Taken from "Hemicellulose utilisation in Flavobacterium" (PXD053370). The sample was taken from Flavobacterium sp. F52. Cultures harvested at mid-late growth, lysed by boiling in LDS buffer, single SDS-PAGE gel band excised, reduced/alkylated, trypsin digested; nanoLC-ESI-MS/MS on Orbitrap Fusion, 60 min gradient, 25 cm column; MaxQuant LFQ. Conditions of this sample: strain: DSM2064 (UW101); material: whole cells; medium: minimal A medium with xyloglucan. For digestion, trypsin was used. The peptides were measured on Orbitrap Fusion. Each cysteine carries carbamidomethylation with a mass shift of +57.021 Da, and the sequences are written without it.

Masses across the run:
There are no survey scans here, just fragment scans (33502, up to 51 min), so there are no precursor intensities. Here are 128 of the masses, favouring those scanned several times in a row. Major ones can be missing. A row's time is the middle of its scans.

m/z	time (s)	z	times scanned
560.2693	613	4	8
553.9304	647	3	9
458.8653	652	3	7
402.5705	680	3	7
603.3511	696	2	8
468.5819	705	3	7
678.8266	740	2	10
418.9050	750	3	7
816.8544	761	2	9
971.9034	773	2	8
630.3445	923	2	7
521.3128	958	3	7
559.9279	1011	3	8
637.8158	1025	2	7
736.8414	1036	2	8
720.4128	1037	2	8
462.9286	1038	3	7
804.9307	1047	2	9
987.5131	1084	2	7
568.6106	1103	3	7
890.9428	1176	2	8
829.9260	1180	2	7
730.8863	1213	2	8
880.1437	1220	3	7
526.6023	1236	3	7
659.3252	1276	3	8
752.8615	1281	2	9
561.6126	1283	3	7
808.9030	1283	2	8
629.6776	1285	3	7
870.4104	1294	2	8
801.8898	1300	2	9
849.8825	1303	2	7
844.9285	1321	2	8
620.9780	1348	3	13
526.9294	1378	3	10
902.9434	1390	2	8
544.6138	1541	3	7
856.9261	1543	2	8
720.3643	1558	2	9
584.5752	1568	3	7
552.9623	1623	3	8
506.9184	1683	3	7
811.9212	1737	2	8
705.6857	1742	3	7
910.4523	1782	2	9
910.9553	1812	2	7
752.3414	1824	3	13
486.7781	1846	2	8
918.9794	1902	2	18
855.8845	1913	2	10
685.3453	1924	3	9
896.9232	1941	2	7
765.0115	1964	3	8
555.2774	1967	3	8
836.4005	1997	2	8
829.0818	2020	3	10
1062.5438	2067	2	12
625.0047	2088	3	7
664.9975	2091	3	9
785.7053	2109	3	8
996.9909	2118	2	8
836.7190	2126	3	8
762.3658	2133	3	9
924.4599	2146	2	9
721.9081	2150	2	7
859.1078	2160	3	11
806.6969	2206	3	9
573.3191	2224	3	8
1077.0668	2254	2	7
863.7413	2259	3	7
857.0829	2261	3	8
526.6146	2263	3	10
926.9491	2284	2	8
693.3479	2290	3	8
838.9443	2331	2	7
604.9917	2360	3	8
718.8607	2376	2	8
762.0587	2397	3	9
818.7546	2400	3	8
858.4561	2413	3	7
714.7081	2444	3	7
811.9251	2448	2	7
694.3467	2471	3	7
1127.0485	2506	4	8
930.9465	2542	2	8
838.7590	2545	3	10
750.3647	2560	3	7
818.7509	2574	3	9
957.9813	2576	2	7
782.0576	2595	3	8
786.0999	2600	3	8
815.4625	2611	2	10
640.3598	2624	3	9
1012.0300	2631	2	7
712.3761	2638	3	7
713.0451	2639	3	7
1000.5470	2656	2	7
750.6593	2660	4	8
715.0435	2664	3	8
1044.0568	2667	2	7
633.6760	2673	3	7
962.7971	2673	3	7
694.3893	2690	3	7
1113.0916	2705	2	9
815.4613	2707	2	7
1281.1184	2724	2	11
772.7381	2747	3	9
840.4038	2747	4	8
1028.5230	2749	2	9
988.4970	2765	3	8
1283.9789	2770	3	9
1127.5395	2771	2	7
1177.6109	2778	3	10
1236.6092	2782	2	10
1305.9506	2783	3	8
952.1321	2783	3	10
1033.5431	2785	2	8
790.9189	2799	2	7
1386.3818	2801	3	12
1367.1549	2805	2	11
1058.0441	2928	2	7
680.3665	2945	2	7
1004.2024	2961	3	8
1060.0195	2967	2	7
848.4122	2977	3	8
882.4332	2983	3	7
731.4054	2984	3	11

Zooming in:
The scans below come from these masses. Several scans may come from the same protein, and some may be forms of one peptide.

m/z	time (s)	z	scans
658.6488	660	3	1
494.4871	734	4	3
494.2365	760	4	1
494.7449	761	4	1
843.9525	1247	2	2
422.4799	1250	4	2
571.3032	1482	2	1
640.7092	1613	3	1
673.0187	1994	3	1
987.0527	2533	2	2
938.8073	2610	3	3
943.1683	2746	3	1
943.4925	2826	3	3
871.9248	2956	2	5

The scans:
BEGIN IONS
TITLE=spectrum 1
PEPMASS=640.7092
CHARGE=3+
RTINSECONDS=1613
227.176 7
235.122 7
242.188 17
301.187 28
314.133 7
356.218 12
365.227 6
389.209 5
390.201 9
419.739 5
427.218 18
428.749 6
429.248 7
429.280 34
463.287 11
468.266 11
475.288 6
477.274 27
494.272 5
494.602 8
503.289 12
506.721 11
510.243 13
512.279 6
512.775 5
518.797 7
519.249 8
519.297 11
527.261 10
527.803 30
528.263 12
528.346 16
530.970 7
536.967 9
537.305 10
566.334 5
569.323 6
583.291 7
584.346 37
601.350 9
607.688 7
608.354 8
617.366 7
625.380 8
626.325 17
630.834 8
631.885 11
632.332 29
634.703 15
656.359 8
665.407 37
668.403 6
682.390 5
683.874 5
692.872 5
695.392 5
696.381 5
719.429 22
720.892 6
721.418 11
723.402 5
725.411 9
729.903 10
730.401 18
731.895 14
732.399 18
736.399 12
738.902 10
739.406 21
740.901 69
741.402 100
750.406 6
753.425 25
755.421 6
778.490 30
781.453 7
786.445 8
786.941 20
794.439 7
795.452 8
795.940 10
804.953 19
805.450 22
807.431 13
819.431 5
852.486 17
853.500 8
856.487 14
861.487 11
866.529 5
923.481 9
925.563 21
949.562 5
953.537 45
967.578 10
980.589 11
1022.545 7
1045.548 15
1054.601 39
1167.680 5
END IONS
Possible identities: {"VVLKPSELTPHTSSIIAK": 0.99}
Assignments: [(242.19, "internal LK"), (301.19, "y6-NH3++"), (314.13, "internal PSE"), (419.74, "y8-H2O++"), (427.22, "internal PSEL"), (428.75, "y8++"), (468.27, "y9-H2O++"), (475.29, "b9-H2O++"), (477.27, "y9++"), (518.80, "y10-H2O++"), (527.80, "y10++"), (528.26, "internal PSELT"), (536.97, "y15+++"), (537.31, "y15+++ isotope"), (584.35, "y11++"), (601.35, "b11++"), (607.69, "y17+++"), (634.70, "p-H2O+++"), (683.87, "y13-NH3++"), (695.39, "b13++"), (719.43, "y7"), (729.90, "b14-H2O++"), (730.40, "b14-NH3++"), (731.90, "y14-H2O++"), (732.40, "y14-NH3++"), (738.90, "b14++"), (740.90, "y14++"), (741.40, "y14++ isotope"), (786.45, "b15-H2O++"), (786.94, "b15-NH3++"), (795.45, "b15++"), (795.94, "y15-H2O++"), (804.95, "y15++"), (805.45, "y15++ isotope"), (852.49, "y16-H2O++"), (856.49, "y8"), (861.49, "y16++"), (866.53, "b8"), (949.56, "b9-H2O"), (953.54, "y9"), (967.58, "b9"), (1054.60, "y10"), (1167.68, "y11")]
Probable second peptide in the scan: IIEFLHVKPGK, charge 2, m/z 640.89; its peaks: b2 227.18, b3 356.22, y4 429.28, b4 503.29, y5 528.35, y6 665.41, b6 753.43, y7 778.49, y8 925.56, b8 980.59

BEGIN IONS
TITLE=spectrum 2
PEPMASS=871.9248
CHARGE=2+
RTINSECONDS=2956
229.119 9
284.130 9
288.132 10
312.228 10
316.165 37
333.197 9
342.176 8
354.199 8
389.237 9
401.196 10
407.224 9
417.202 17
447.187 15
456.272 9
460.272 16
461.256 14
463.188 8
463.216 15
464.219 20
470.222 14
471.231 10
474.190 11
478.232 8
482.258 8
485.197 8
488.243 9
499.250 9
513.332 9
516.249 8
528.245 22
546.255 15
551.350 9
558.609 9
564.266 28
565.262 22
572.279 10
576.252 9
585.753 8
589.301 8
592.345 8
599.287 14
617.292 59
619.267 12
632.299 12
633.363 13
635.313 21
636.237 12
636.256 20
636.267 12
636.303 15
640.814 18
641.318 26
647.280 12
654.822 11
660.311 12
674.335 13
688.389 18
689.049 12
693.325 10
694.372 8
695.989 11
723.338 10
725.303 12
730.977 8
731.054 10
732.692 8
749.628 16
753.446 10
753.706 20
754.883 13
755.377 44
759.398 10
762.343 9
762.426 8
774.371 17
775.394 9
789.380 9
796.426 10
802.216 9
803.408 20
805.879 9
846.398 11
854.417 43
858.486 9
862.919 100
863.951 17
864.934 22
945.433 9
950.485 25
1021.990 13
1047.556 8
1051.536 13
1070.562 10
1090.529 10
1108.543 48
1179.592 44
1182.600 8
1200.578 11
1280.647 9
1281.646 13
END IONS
Possible identities: {"FSVETAGTFDLDAELK": 0.99}
Source protein: DUF1696 domain-containing protein (NU08_4234, A0A444VSY8, Flavobacterium anhuiense)
Assignments: [(316.17, "b3-H2O"), (389.24, "y3"), (417.20, "internal SVET"), (460.27, "y4"), (463.22, "b4"), (546.26, "b5-H2O"), (564.27, "b5"), (617.29, "b6-H2O"), (632.30, "y12-NH3++"), (635.31, "b6"), (640.81, "y12++"), (641.32, "y12++ isotope"), (688.39, "y6"), (754.88, "y14++"), (789.38, "y15-H2O++"), (803.41, "y7"), (862.92, "p-H2O++"), (950.49, "y8"), (1051.54, "y9"), (1090.53, "y10-H2O"), (1108.54, "y10"), (1179.59, "y11"), (1280.65, "y12"), (1281.65, "y12 isotope")]

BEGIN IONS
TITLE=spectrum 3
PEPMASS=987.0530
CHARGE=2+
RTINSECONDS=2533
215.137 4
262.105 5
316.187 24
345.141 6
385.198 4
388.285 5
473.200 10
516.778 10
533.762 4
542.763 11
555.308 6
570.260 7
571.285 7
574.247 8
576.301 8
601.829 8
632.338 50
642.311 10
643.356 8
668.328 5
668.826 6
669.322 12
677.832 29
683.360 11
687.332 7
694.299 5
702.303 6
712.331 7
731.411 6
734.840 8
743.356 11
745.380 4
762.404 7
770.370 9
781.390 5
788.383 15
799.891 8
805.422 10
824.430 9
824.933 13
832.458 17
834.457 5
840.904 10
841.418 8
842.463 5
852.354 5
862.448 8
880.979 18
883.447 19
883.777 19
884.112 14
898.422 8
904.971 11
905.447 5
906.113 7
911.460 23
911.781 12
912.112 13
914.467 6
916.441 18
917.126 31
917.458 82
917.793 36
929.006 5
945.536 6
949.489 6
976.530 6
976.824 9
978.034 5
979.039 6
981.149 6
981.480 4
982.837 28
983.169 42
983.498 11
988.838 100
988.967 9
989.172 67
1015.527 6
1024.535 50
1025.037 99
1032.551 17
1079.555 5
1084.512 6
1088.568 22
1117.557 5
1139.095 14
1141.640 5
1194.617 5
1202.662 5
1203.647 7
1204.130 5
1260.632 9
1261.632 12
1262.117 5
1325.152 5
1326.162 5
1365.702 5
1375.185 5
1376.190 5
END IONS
Possible identities: {"VILNN[Deamidated]SLSSVITVPMASVK": 0.45, "VILN[Deamidated]NSLSSVITVPMASVK": 0.15, "none of these": 0.40}
Assignments under the best match: [(316.19, "y3-NH3"), (555.31, "b5"), (632.34, "y6"), (731.41, "y7"), (824.43, "y16++"), (824.93, "y16++ isotope"), (832.46, "y8"), (842.46, "b8"), (880.98, "y17++"), (911.46, "b9-H2O"), (929.01, "y18-NH3++"), (945.54, "y9"), (978.03, "p-H2O++"), (1141.64, "b11")]

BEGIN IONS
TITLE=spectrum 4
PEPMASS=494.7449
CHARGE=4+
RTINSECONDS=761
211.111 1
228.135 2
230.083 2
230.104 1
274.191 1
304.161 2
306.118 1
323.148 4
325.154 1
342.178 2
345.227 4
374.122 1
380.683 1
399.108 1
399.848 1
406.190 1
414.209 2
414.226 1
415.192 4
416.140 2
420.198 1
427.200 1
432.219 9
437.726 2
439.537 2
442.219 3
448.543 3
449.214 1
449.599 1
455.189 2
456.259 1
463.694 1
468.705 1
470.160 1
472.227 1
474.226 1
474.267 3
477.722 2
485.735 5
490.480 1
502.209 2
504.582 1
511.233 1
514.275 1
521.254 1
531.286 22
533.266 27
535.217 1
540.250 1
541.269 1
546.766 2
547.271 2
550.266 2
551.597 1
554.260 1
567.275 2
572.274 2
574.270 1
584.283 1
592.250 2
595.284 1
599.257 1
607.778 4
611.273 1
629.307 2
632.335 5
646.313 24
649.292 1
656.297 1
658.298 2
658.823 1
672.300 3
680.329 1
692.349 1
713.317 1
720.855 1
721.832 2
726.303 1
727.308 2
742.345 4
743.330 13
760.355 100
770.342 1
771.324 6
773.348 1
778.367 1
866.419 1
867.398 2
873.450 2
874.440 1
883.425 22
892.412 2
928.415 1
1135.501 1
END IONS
Possible identities: {"AHNPN[Deamidated]GHLKEDEVTQER selected as M+1": 0.85, "none of these": 0.15}
Assignments: [(304.16, "y2"), (306.12, "b3-NH3"), (323.15, "b3"), (414.21, "y3-H2O"), (415.19, "y3-NH3"), (420.20, "b4"), (432.22, "y3"), (448.54, "b12+++"), (502.21, "internal KEDE"), (533.27, "y4"), (535.22, "b5"), (541.27, "b10-H2O++"), (550.27, "b10++"), (551.60, "y14+++"), (567.28, "y9++"), (592.25, "b6"), (599.26, "b11-NH3++"), (607.78, "b11++"), (632.34, "y5"), (672.30, "b12++"), (692.35, "y11++"), (713.32, "b13-NH3++"), (720.86, "y12++"), (721.83, "b13++"), (778.37, "y13++")]

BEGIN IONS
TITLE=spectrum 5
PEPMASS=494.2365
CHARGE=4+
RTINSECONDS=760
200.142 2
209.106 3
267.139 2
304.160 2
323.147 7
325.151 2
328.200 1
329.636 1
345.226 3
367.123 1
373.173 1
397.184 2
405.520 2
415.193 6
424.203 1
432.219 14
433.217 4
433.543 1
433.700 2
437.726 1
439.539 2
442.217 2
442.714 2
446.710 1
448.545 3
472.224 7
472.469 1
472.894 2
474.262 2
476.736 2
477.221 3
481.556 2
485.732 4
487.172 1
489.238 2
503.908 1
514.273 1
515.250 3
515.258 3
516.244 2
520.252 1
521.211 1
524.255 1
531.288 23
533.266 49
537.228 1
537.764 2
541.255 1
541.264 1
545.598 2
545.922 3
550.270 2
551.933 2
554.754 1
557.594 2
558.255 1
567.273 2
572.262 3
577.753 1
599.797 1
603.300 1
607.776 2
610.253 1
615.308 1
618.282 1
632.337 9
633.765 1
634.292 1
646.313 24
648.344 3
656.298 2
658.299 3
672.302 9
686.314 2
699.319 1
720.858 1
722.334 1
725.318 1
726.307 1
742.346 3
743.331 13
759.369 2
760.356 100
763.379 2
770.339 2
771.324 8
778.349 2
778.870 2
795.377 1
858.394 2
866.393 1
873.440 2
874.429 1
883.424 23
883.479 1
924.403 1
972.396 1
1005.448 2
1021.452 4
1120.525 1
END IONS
Possible identities: {"AHNPNGHLKEDEVTQER": 0.90}
Assignments: [(209.11, "b2"), (267.14, "y4++"), (304.16, "y2"), (323.15, "b3"), (373.17, "internal KED"), (415.19, "y3-NH3"), (432.22, "y3"), (442.22, "y15++++"), (476.74, "b9-NH3++"), (515.26, "y4-H2O"), (516.24, "y4-NH3"), (533.27, "y4"), (541.26, "b10-NH3++"), (557.59, "b15+++"), (567.27, "y9++"), (615.31, "y5-NH3"), (632.34, "y5"), (720.86, "y12++"), (858.39, "y7-H2O"), (874.43, "y15-H2O++"), (883.42, "y15++"), (1005.45, "y8")]
Probable second peptide in the scan: NINDGEAVR, charge 2, m/z 494.24; its peaks: y3 345.23, y5 531.29, y6 646.31, y7 760.36, y8 873.44

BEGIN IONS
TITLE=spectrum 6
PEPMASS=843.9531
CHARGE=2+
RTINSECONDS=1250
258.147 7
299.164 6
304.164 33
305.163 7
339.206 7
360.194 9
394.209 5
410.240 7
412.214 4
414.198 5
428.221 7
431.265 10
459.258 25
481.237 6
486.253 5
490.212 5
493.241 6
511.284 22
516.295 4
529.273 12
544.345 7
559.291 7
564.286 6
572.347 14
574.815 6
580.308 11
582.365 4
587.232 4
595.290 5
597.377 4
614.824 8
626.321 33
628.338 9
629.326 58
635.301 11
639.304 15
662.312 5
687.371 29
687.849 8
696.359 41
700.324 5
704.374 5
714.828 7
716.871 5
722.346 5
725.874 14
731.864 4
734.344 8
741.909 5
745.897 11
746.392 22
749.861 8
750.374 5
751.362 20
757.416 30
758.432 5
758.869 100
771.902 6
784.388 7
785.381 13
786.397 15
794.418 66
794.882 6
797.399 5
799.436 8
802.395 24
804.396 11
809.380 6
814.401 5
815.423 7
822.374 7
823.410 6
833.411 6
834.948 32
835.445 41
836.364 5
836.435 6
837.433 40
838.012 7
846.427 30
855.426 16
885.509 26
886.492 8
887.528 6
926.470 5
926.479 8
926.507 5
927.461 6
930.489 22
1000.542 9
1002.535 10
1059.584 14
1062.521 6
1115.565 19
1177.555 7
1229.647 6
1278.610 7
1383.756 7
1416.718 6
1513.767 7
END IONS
Possible identities: {"VPVYLDDKKPIDER": 0.99}
Assignments: [(304.16, "y2"), (431.27, "a4"), (459.26, "b4"), (544.35, "a5"), (572.35, "b5"), (614.82, "y10++"), (629.33, "y5"), (687.37, "b6"), (687.85, "y11-NH3++"), (696.36, "y11++"), (745.90, "y12++"), (757.42, "y6"), (784.39, "b7-H2O"), (794.42, "y13++"), (802.40, "b7"), (834.95, "p-H2O++"), (835.45, "p-NH3++"), (885.51, "y7"), (930.49, "b8"), (1000.54, "y8"), (1115.57, "y9"), (1383.76, "b12")]

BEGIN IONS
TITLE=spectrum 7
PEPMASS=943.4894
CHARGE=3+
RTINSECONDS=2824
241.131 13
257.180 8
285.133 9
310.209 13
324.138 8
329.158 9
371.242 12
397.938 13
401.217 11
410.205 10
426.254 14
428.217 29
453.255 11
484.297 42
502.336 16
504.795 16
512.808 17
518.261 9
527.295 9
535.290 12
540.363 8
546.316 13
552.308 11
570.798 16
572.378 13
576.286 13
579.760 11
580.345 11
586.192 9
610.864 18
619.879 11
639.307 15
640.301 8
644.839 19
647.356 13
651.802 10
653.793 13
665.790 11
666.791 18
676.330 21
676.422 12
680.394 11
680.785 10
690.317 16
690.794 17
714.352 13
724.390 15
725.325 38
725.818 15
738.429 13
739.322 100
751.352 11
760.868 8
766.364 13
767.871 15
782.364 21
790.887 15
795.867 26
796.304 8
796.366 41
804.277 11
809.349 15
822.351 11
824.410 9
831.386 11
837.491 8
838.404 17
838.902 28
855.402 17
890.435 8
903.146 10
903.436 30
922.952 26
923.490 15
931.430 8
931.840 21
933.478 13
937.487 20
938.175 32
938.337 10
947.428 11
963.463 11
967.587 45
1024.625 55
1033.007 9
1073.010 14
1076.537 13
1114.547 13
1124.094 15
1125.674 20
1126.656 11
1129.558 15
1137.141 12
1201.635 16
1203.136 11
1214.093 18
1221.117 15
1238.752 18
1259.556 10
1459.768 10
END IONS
Possible identities: {"N[Deamidated]GVGVFDVSHMGEFLLTGPNALALIQK": 0.85, "none of these": 0.15}
Source protein: Aminomethyltransferase (gcvT, A0ABY0LHD1, Flavobacterium anhuiense)
Assignments: [(410.21, "b5-H2O"), (428.22, "b5"), (484.30, "y9++"), (512.81, "y10++"), (572.38, "y5"), (580.35, "internal PNALAL"), (610.86, "y12-H2O++"), (619.88, "y12++"), (665.79, "b13++"), (676.42, "y13++"), (690.32, "b7"), (739.32, "b14++"), (795.87, "b15++"), (796.37, "b15++ isotope"), (931.43, "b18++"), (937.49, "p-H2O+++"), (967.59, "y9"), (1024.63, "y10"), (1125.67, "y11"), (1221.12, "b24++"), (1238.75, "y12")]

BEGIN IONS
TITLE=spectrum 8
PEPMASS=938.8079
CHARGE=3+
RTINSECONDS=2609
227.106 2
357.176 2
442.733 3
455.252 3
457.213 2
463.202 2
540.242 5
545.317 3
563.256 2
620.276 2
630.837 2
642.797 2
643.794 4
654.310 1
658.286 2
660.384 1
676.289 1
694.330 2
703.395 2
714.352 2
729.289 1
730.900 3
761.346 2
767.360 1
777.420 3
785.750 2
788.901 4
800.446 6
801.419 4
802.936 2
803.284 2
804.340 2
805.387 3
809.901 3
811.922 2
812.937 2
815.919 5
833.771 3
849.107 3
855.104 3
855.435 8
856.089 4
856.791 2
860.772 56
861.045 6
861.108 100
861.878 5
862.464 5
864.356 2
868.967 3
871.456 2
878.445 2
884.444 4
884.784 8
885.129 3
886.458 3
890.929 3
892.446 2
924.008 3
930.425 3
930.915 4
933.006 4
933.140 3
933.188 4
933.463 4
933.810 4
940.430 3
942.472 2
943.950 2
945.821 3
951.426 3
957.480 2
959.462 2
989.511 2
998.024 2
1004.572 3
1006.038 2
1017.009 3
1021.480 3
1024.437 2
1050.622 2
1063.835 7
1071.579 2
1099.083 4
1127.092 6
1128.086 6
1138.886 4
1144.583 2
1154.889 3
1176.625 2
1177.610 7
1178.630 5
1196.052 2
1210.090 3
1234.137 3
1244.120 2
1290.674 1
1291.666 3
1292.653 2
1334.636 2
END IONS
Possible identities: {"YAPETGGQFQLYYFLVHPNLVTEK": 0.90}
Assignments: [(658.29, "b7-H2O"), (676.29, "b7"), (703.40, "y6"), (800.45, "y7"), (802.94, "y13-H2O++"), (804.34, "b8"), (811.92, "y13++"), (860.77, "y22+++"), (861.11, "y22+++ isotope"), (924.01, "y15-NH3++"), (933.14, "p-NH3+++"), (951.43, "b9"), (1006.04, "y16++"), (1127.09, "y19++"), (1177.61, "y20++"), (1290.67, "y22++"), (1334.64, "b23++")]

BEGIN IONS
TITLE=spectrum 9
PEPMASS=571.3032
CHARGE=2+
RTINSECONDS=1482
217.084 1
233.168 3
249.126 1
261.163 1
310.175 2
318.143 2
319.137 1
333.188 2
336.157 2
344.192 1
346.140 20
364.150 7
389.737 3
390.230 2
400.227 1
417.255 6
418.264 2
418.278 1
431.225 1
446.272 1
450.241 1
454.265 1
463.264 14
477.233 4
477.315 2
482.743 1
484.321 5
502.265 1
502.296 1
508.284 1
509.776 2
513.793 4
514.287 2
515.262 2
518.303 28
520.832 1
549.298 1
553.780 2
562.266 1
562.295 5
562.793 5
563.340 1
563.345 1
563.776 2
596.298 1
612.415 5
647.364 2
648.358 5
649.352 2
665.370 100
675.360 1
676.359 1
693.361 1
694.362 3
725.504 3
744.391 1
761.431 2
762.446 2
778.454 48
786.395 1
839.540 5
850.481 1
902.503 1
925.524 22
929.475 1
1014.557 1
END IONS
Possible identities: {"DTFIFTNKR": 0.99}
Source protein: DUF1696 domain-containing protein (NU08_4234, A0A444VSY8, Flavobacterium anhuiense)
Assignments: [(217.08, "b2"), (333.19, "y5++"), (336.16, "a3"), (344.19, "internal TNK"), (346.14, "b3-H2O"), (364.15, "b3"), (389.74, "y6++"), (400.23, "y3-NH3"), (417.26, "y3"), (454.27, "y7-H2O++"), (463.26, "y7++"), (477.23, "b4"), (513.79, "y8++"), (518.30, "y4"), (562.30, "p-H2O++"), (562.79, "p-NH3++"), (647.36, "y5-H2O"), (665.37, "y5"), (761.43, "y6-NH3"), (778.45, "y6"), (925.52, "y7")]

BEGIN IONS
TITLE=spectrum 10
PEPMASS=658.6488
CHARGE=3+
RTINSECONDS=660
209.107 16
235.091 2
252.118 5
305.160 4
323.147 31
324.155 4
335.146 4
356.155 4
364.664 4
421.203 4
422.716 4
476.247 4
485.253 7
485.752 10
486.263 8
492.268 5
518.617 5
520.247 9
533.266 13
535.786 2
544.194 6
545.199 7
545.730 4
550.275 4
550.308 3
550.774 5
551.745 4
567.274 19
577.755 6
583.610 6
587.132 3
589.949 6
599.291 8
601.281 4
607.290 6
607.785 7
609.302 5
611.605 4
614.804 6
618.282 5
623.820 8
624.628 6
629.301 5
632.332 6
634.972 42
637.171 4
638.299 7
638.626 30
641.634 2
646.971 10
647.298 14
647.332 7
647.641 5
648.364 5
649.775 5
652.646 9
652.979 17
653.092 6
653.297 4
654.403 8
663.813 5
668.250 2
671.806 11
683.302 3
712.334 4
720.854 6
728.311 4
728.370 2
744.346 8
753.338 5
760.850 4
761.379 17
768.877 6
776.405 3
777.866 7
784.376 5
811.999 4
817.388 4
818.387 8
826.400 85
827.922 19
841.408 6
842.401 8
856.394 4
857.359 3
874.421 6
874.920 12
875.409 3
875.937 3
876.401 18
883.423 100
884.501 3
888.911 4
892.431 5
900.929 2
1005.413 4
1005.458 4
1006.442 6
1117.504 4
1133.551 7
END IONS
The same neutral mass as scan 5, at another charge, but 2 min earlier. Shared peaks include scan 5's b2, b3, y4, y5, y8, y9++, y12++ and y15++.
Possible identities: {"AHNPNGHLKEDEVTQER": 0.99}
Assignments: [(209.11, "b2"), (323.15, "b3"), (356.16, "b7-NH3++"), (364.66, "b7++"), (421.20, "b8++"), (476.25, "b9-H2O++"), (485.25, "b9++"), (533.27, "y4"), (567.27, "y9++"), (607.29, "b11++"), (614.80, "y10-H2O++"), (623.82, "y10++"), (632.33, "y5"), (634.97, "y16+++"), (652.65, "p-H2O+++"), (652.98, "p-NH3+++"), (671.81, "b12++"), (712.33, "b13-H2O++"), (720.85, "y12++"), (728.31, "b7"), (744.35, "y6-NH3"), (761.38, "y6"), (768.88, "y13-H2O++"), (777.87, "y13++"), (817.39, "y14-H2O++"), (826.40, "y14++"), (841.41, "b8"), (874.42, "y15-H2O++"), (874.92, "y15-NH3++"), (876.40, "y7"), (883.42, "y15++"), (1005.46, "y8"), (1133.55, "y9")]

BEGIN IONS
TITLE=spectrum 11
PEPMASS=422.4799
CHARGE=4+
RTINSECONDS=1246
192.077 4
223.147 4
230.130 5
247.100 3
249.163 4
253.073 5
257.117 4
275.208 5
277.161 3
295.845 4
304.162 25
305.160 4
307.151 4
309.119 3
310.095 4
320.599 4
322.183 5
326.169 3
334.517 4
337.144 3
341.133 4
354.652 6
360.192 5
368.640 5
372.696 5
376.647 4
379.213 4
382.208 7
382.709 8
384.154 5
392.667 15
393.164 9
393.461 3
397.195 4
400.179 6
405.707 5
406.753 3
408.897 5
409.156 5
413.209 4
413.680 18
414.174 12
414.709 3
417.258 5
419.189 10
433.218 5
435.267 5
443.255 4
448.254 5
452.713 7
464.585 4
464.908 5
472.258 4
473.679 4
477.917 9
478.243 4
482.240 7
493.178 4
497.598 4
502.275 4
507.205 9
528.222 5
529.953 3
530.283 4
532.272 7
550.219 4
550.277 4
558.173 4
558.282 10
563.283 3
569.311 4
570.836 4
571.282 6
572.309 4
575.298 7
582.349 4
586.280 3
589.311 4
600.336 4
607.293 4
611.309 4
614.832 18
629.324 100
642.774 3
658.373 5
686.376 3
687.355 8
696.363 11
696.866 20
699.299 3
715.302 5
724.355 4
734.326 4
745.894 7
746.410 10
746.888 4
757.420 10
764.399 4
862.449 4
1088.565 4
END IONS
Same neutral mass as scan 6, in a different charge state and at about the same time. Recurring here: scan 6's y2, y5, y6, y10++, y11++ and y12++.
Possible identities: {"VPVYLDDKKPIDER": 0.99}
Assignments: [(295.85, "y7+++"), (304.16, "y2"), (326.17, "internal PID"), (360.19, "internal PVY"), (379.21, "y6++"), (419.19, "y3"), (443.26, "y7++"), (464.59, "y11+++"), (497.60, "y12+++"), (507.21, "internal YLDD"), (529.95, "y13+++"), (530.28, "y13+++ isotope"), (532.27, "y4"), (558.28, "y9++"), (569.31, "b10-H2O++"), (611.31, "y5-H2O"), (614.83, "y10++"), (629.32, "y5"), (687.36, "y11-H2O++"), (696.36, "y11++"), (745.89, "y12++"), (757.42, "y6")]

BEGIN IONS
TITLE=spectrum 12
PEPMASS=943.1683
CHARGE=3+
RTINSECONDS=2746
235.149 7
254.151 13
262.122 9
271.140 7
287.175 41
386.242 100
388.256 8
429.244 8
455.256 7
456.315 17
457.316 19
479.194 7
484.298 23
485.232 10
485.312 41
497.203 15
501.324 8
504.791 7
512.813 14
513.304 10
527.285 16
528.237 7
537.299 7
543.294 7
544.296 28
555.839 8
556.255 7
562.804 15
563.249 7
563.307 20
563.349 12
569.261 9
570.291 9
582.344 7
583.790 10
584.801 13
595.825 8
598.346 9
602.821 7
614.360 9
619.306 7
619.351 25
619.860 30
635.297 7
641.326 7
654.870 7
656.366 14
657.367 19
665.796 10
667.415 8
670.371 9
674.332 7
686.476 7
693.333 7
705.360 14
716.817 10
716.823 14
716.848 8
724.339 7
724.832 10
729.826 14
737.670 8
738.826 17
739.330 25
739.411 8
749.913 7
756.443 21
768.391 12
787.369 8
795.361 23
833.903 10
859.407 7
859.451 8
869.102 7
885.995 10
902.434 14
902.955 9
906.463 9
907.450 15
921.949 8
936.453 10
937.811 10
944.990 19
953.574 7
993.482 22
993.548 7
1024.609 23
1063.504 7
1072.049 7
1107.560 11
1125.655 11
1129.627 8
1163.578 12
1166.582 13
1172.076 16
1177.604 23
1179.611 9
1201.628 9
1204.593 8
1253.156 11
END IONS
Against scan 7, this peptide measures about 0.96 Da lighter. Shared peaks include that scan's y9++, y10, y10++ and y11. Shifted by that mass, divided by the ion's charge: scan 7's b14++ to 738.83.
Possible identities: {"NGVGVFDVSHMGEFLLTGPNALALIQK": 0.90}
Source protein: Aminomethyltransferase (gcvT, A0ABY0LHD1, Flavobacterium anhuiense)
Assignments: [(271.14, "b3"), (388.26, "y3"), (484.30, "y9++"), (512.81, "y10++"), (563.25, "b11-H2O++"), (667.42, "y13-H2O++"), (729.83, "b14-H2O++"), (738.83, "b14++"), (739.33, "b14++ isotope"), (795.36, "b15++"), (902.43, "b17++"), (921.95, "b18-H2O++"), (1024.61, "y10"), (1063.50, "b21-NH3++"), (1125.66, "y11")]

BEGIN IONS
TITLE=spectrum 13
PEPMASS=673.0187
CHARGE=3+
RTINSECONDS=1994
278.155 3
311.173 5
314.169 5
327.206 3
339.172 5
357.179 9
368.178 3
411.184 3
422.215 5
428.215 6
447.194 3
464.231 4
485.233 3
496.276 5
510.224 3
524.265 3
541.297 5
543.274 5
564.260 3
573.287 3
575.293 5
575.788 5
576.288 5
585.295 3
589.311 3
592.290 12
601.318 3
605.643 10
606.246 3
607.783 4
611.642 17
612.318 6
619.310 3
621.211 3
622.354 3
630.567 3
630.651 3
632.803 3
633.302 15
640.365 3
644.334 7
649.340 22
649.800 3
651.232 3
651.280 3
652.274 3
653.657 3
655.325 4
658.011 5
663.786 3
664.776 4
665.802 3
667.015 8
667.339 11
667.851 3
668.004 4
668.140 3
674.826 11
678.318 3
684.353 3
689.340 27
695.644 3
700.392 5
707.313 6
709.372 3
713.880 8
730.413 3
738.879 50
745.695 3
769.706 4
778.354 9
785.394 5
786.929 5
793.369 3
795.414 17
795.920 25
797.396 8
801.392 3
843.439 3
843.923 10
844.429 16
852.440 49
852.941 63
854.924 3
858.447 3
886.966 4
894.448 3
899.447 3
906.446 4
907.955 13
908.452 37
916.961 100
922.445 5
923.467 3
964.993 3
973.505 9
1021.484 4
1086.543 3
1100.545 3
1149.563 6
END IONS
Possible identities: {"ALENLVLDKDKADQWMK": 0.99}
Assignments: [(278.16, "y2"), (314.17, "b3"), (357.18, "internal LEN"), (411.18, "b4-NH3"), (428.22, "b4"), (464.23, "y3"), (524.27, "b5-NH3"), (541.30, "b5"), (575.29, "y9++"), (592.29, "y4"), (611.64, "y15+++"), (622.35, "b6-H2O"), (632.80, "y10++"), (640.37, "b6"), (649.34, "y16+++"), (667.02, "p-H2O+++"), (667.34, "p-NH3+++"), (689.34, "y11++"), (707.31, "y5"), (738.88, "y12++"), (778.35, "y6"), (795.41, "y13++"), (795.92, "y13++ isotope"), (843.44, "y14-H2O++"), (843.92, "y14-NH3++"), (844.43, "y14-NH3++ isotope"), (852.44, "y14++"), (852.94, "y14++ isotope"), (906.45, "y7"), (907.96, "y15-H2O++"), (908.45, "y15-NH3++"), (916.96, "y15++"), (964.99, "y16-NH3++"), (973.51, "y16++"), (1021.48, "y8"), (1149.56, "y9")]

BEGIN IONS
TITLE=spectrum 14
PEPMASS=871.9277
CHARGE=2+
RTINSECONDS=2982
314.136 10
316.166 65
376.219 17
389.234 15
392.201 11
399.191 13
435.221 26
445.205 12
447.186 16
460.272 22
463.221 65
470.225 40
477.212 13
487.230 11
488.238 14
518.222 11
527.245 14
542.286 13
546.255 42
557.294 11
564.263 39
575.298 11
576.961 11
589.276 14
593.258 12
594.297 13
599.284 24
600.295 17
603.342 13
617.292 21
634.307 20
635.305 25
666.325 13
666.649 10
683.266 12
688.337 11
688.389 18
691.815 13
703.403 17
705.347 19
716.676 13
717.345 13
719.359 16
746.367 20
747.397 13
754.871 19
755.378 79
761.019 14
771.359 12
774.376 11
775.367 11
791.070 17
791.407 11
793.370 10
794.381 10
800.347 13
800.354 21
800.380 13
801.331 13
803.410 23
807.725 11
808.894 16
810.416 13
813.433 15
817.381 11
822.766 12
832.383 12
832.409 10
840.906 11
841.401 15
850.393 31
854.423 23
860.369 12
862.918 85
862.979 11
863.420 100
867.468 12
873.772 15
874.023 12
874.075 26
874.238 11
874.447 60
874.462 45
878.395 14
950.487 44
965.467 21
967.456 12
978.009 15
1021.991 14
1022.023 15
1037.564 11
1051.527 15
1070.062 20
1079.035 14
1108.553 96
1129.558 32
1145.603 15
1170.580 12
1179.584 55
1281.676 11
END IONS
Same precursor as scan 2 and at about the same time. Shared peaks include scan 2's y4, y6, y7, y8, y9, y10, y11 and y14++.
Possible identities: {"FSVETAGTFDLDAELK": 0.99}
Source protein: DUF1696 domain-containing protein (NU08_4234, A0A444VSY8, Flavobacterium anhuiense)
Assignments: [(316.17, "b3-H2O"), (389.23, "y3"), (435.22, "a4"), (445.21, "b4-H2O"), (460.27, "y4"), (463.22, "b4"), (546.26, "b5-H2O"), (557.29, "y5-H2O"), (564.26, "b5"), (575.30, "y5"), (617.29, "b6-H2O"), (635.31, "b6"), (688.39, "y6"), (705.35, "y13++"), (746.37, "y14-NH3++"), (754.87, "y14++"), (775.37, "b8-H2O"), (793.37, "b8"), (803.41, "y7"), (862.92, "p-H2O++"), (863.42, "p-NH3++"), (950.49, "y8"), (1051.53, "y9"), (1108.55, "y10"), (1179.58, "y11")]

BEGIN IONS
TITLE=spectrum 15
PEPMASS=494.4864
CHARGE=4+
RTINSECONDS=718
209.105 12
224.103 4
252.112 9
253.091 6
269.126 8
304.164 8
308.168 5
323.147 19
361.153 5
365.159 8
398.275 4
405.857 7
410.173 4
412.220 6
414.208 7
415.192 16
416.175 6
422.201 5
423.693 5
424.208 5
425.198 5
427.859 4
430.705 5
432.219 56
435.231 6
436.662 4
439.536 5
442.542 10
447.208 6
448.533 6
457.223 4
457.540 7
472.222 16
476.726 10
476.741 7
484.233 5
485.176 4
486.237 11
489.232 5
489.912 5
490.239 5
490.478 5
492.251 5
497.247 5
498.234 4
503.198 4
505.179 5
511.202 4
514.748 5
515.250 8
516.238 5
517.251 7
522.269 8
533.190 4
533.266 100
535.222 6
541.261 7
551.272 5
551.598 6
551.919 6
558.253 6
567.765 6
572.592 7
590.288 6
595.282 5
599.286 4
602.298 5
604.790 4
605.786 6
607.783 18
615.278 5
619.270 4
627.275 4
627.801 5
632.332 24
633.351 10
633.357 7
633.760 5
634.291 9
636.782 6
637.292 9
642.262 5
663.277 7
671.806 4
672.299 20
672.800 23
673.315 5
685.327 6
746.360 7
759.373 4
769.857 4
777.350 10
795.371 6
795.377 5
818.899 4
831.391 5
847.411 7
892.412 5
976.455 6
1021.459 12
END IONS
Relative to scan 10, this peptide measures about 0.99 Da heavier. The peaks in common include scan 10's b2, b3, y4 and y5. Moved by the same mass, divided by the ion's charge: that scan's b7++ to 365.16, b11++ to 607.78, b12++ to 672.30.
Possible identities: {"AHNPN[Deamidated]GHLKEDEVTQER": 0.95}
Assignments: [(209.11, "b2"), (304.16, "y2"), (308.17, "internal GHL"), (323.15, "b3"), (365.16, "b7++"), (414.21, "y3-H2O"), (415.19, "y3-NH3"), (432.22, "y3"), (448.53, "b12+++"), (476.73, "y16++++"), (476.74, "b9-H2O++"), (490.24, "p-NH3++++"), (515.25, "b14+++"), (516.24, "y4-NH3"), (533.27, "y4"), (535.22, "b5"), (541.26, "b10-H2O++"), (551.60, "y14+++"), (607.78, "b11++"), (632.33, "y5"), (672.30, "b12++"), (672.80, "b12++ isotope"), (769.86, "y13-NH3++"), (892.41, "b16-NH3++")]

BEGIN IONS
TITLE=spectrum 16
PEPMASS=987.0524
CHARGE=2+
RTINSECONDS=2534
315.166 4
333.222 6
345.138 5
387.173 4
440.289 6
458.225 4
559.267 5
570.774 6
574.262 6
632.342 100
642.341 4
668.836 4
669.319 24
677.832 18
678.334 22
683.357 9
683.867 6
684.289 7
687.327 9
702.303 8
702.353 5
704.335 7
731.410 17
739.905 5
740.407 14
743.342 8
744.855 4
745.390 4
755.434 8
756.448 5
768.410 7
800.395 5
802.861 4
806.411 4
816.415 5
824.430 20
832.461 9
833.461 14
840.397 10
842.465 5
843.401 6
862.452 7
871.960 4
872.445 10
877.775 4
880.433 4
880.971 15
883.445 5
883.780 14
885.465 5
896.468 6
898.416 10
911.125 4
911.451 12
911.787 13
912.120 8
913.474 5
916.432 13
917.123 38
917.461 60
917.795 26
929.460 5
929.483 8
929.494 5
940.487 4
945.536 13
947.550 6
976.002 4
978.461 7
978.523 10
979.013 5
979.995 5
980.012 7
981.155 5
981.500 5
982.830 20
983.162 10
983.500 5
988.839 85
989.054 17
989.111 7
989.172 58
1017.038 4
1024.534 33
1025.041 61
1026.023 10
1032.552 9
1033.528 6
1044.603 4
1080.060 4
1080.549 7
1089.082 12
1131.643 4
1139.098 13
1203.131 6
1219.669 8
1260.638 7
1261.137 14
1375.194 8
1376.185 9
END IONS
Possible identities: {"VILNN[Deamidated]SLSSVITVPMASVK": 0.85, "VILN[Deamidated]NSLSSVITVPMASVK": 0.10}
Assignments under the best match: [(440.29, "b4"), (632.34, "y6"), (642.34, "b6"), (731.41, "y7"), (755.43, "b7"), (824.43, "y16++"), (832.46, "y8"), (842.47, "b8"), (871.96, "y17-H2O++"), (880.97, "y17++"), (929.49, "b9"), (945.54, "y9"), (978.52, "p-NH3++"), (1044.60, "y10"), (1131.64, "y11")]

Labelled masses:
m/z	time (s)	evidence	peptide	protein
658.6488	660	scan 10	AHNPNGHLKEDEVTQER	-
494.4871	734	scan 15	AHNPN[Deamidated]GHLKEDEVTQER	-
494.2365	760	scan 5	AHNPNGHLKEDEVTQER	-
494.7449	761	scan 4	AHNPN[Deamidated]GHLKEDEVTQER selected as M+1	-
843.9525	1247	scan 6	VPVYLDDKKPIDER	-
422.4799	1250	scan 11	VPVYLDDKKPIDER	-
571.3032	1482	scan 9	DTFIFTNKR	DUF1696 domain-containing protein (A0A444VSY8)
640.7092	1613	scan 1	VVLKPSELTPHTSSIIAK	-
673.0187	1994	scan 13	ALENLVLDKDKADQWMK	-
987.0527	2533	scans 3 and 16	VILNN[Deamidated]SLSSVITVPMASVK (site uncertain)	-
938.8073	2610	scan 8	YAPETGGQFQLYYFLVHPNLVTEK	-
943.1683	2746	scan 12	NGVGVFDVSHMGEFLLTGPNALALIQK	gcvT
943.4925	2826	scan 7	N[Deamidated]GVGVFDVSHMGEFLLTGPNALALIQK	gcvT
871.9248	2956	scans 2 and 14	FSVETAGTFDLDAELK	DUF1696 domain-containing protein (A0A444VSY8)

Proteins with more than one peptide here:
- Scans 2, 9 and 14: 2 peptides of DUF1696 domain-containing protein (NU08_4234, A0A444VSY8, Flavobacterium anhuiense). These scans cover residues 42-50 and 77-92 of its 126 residues.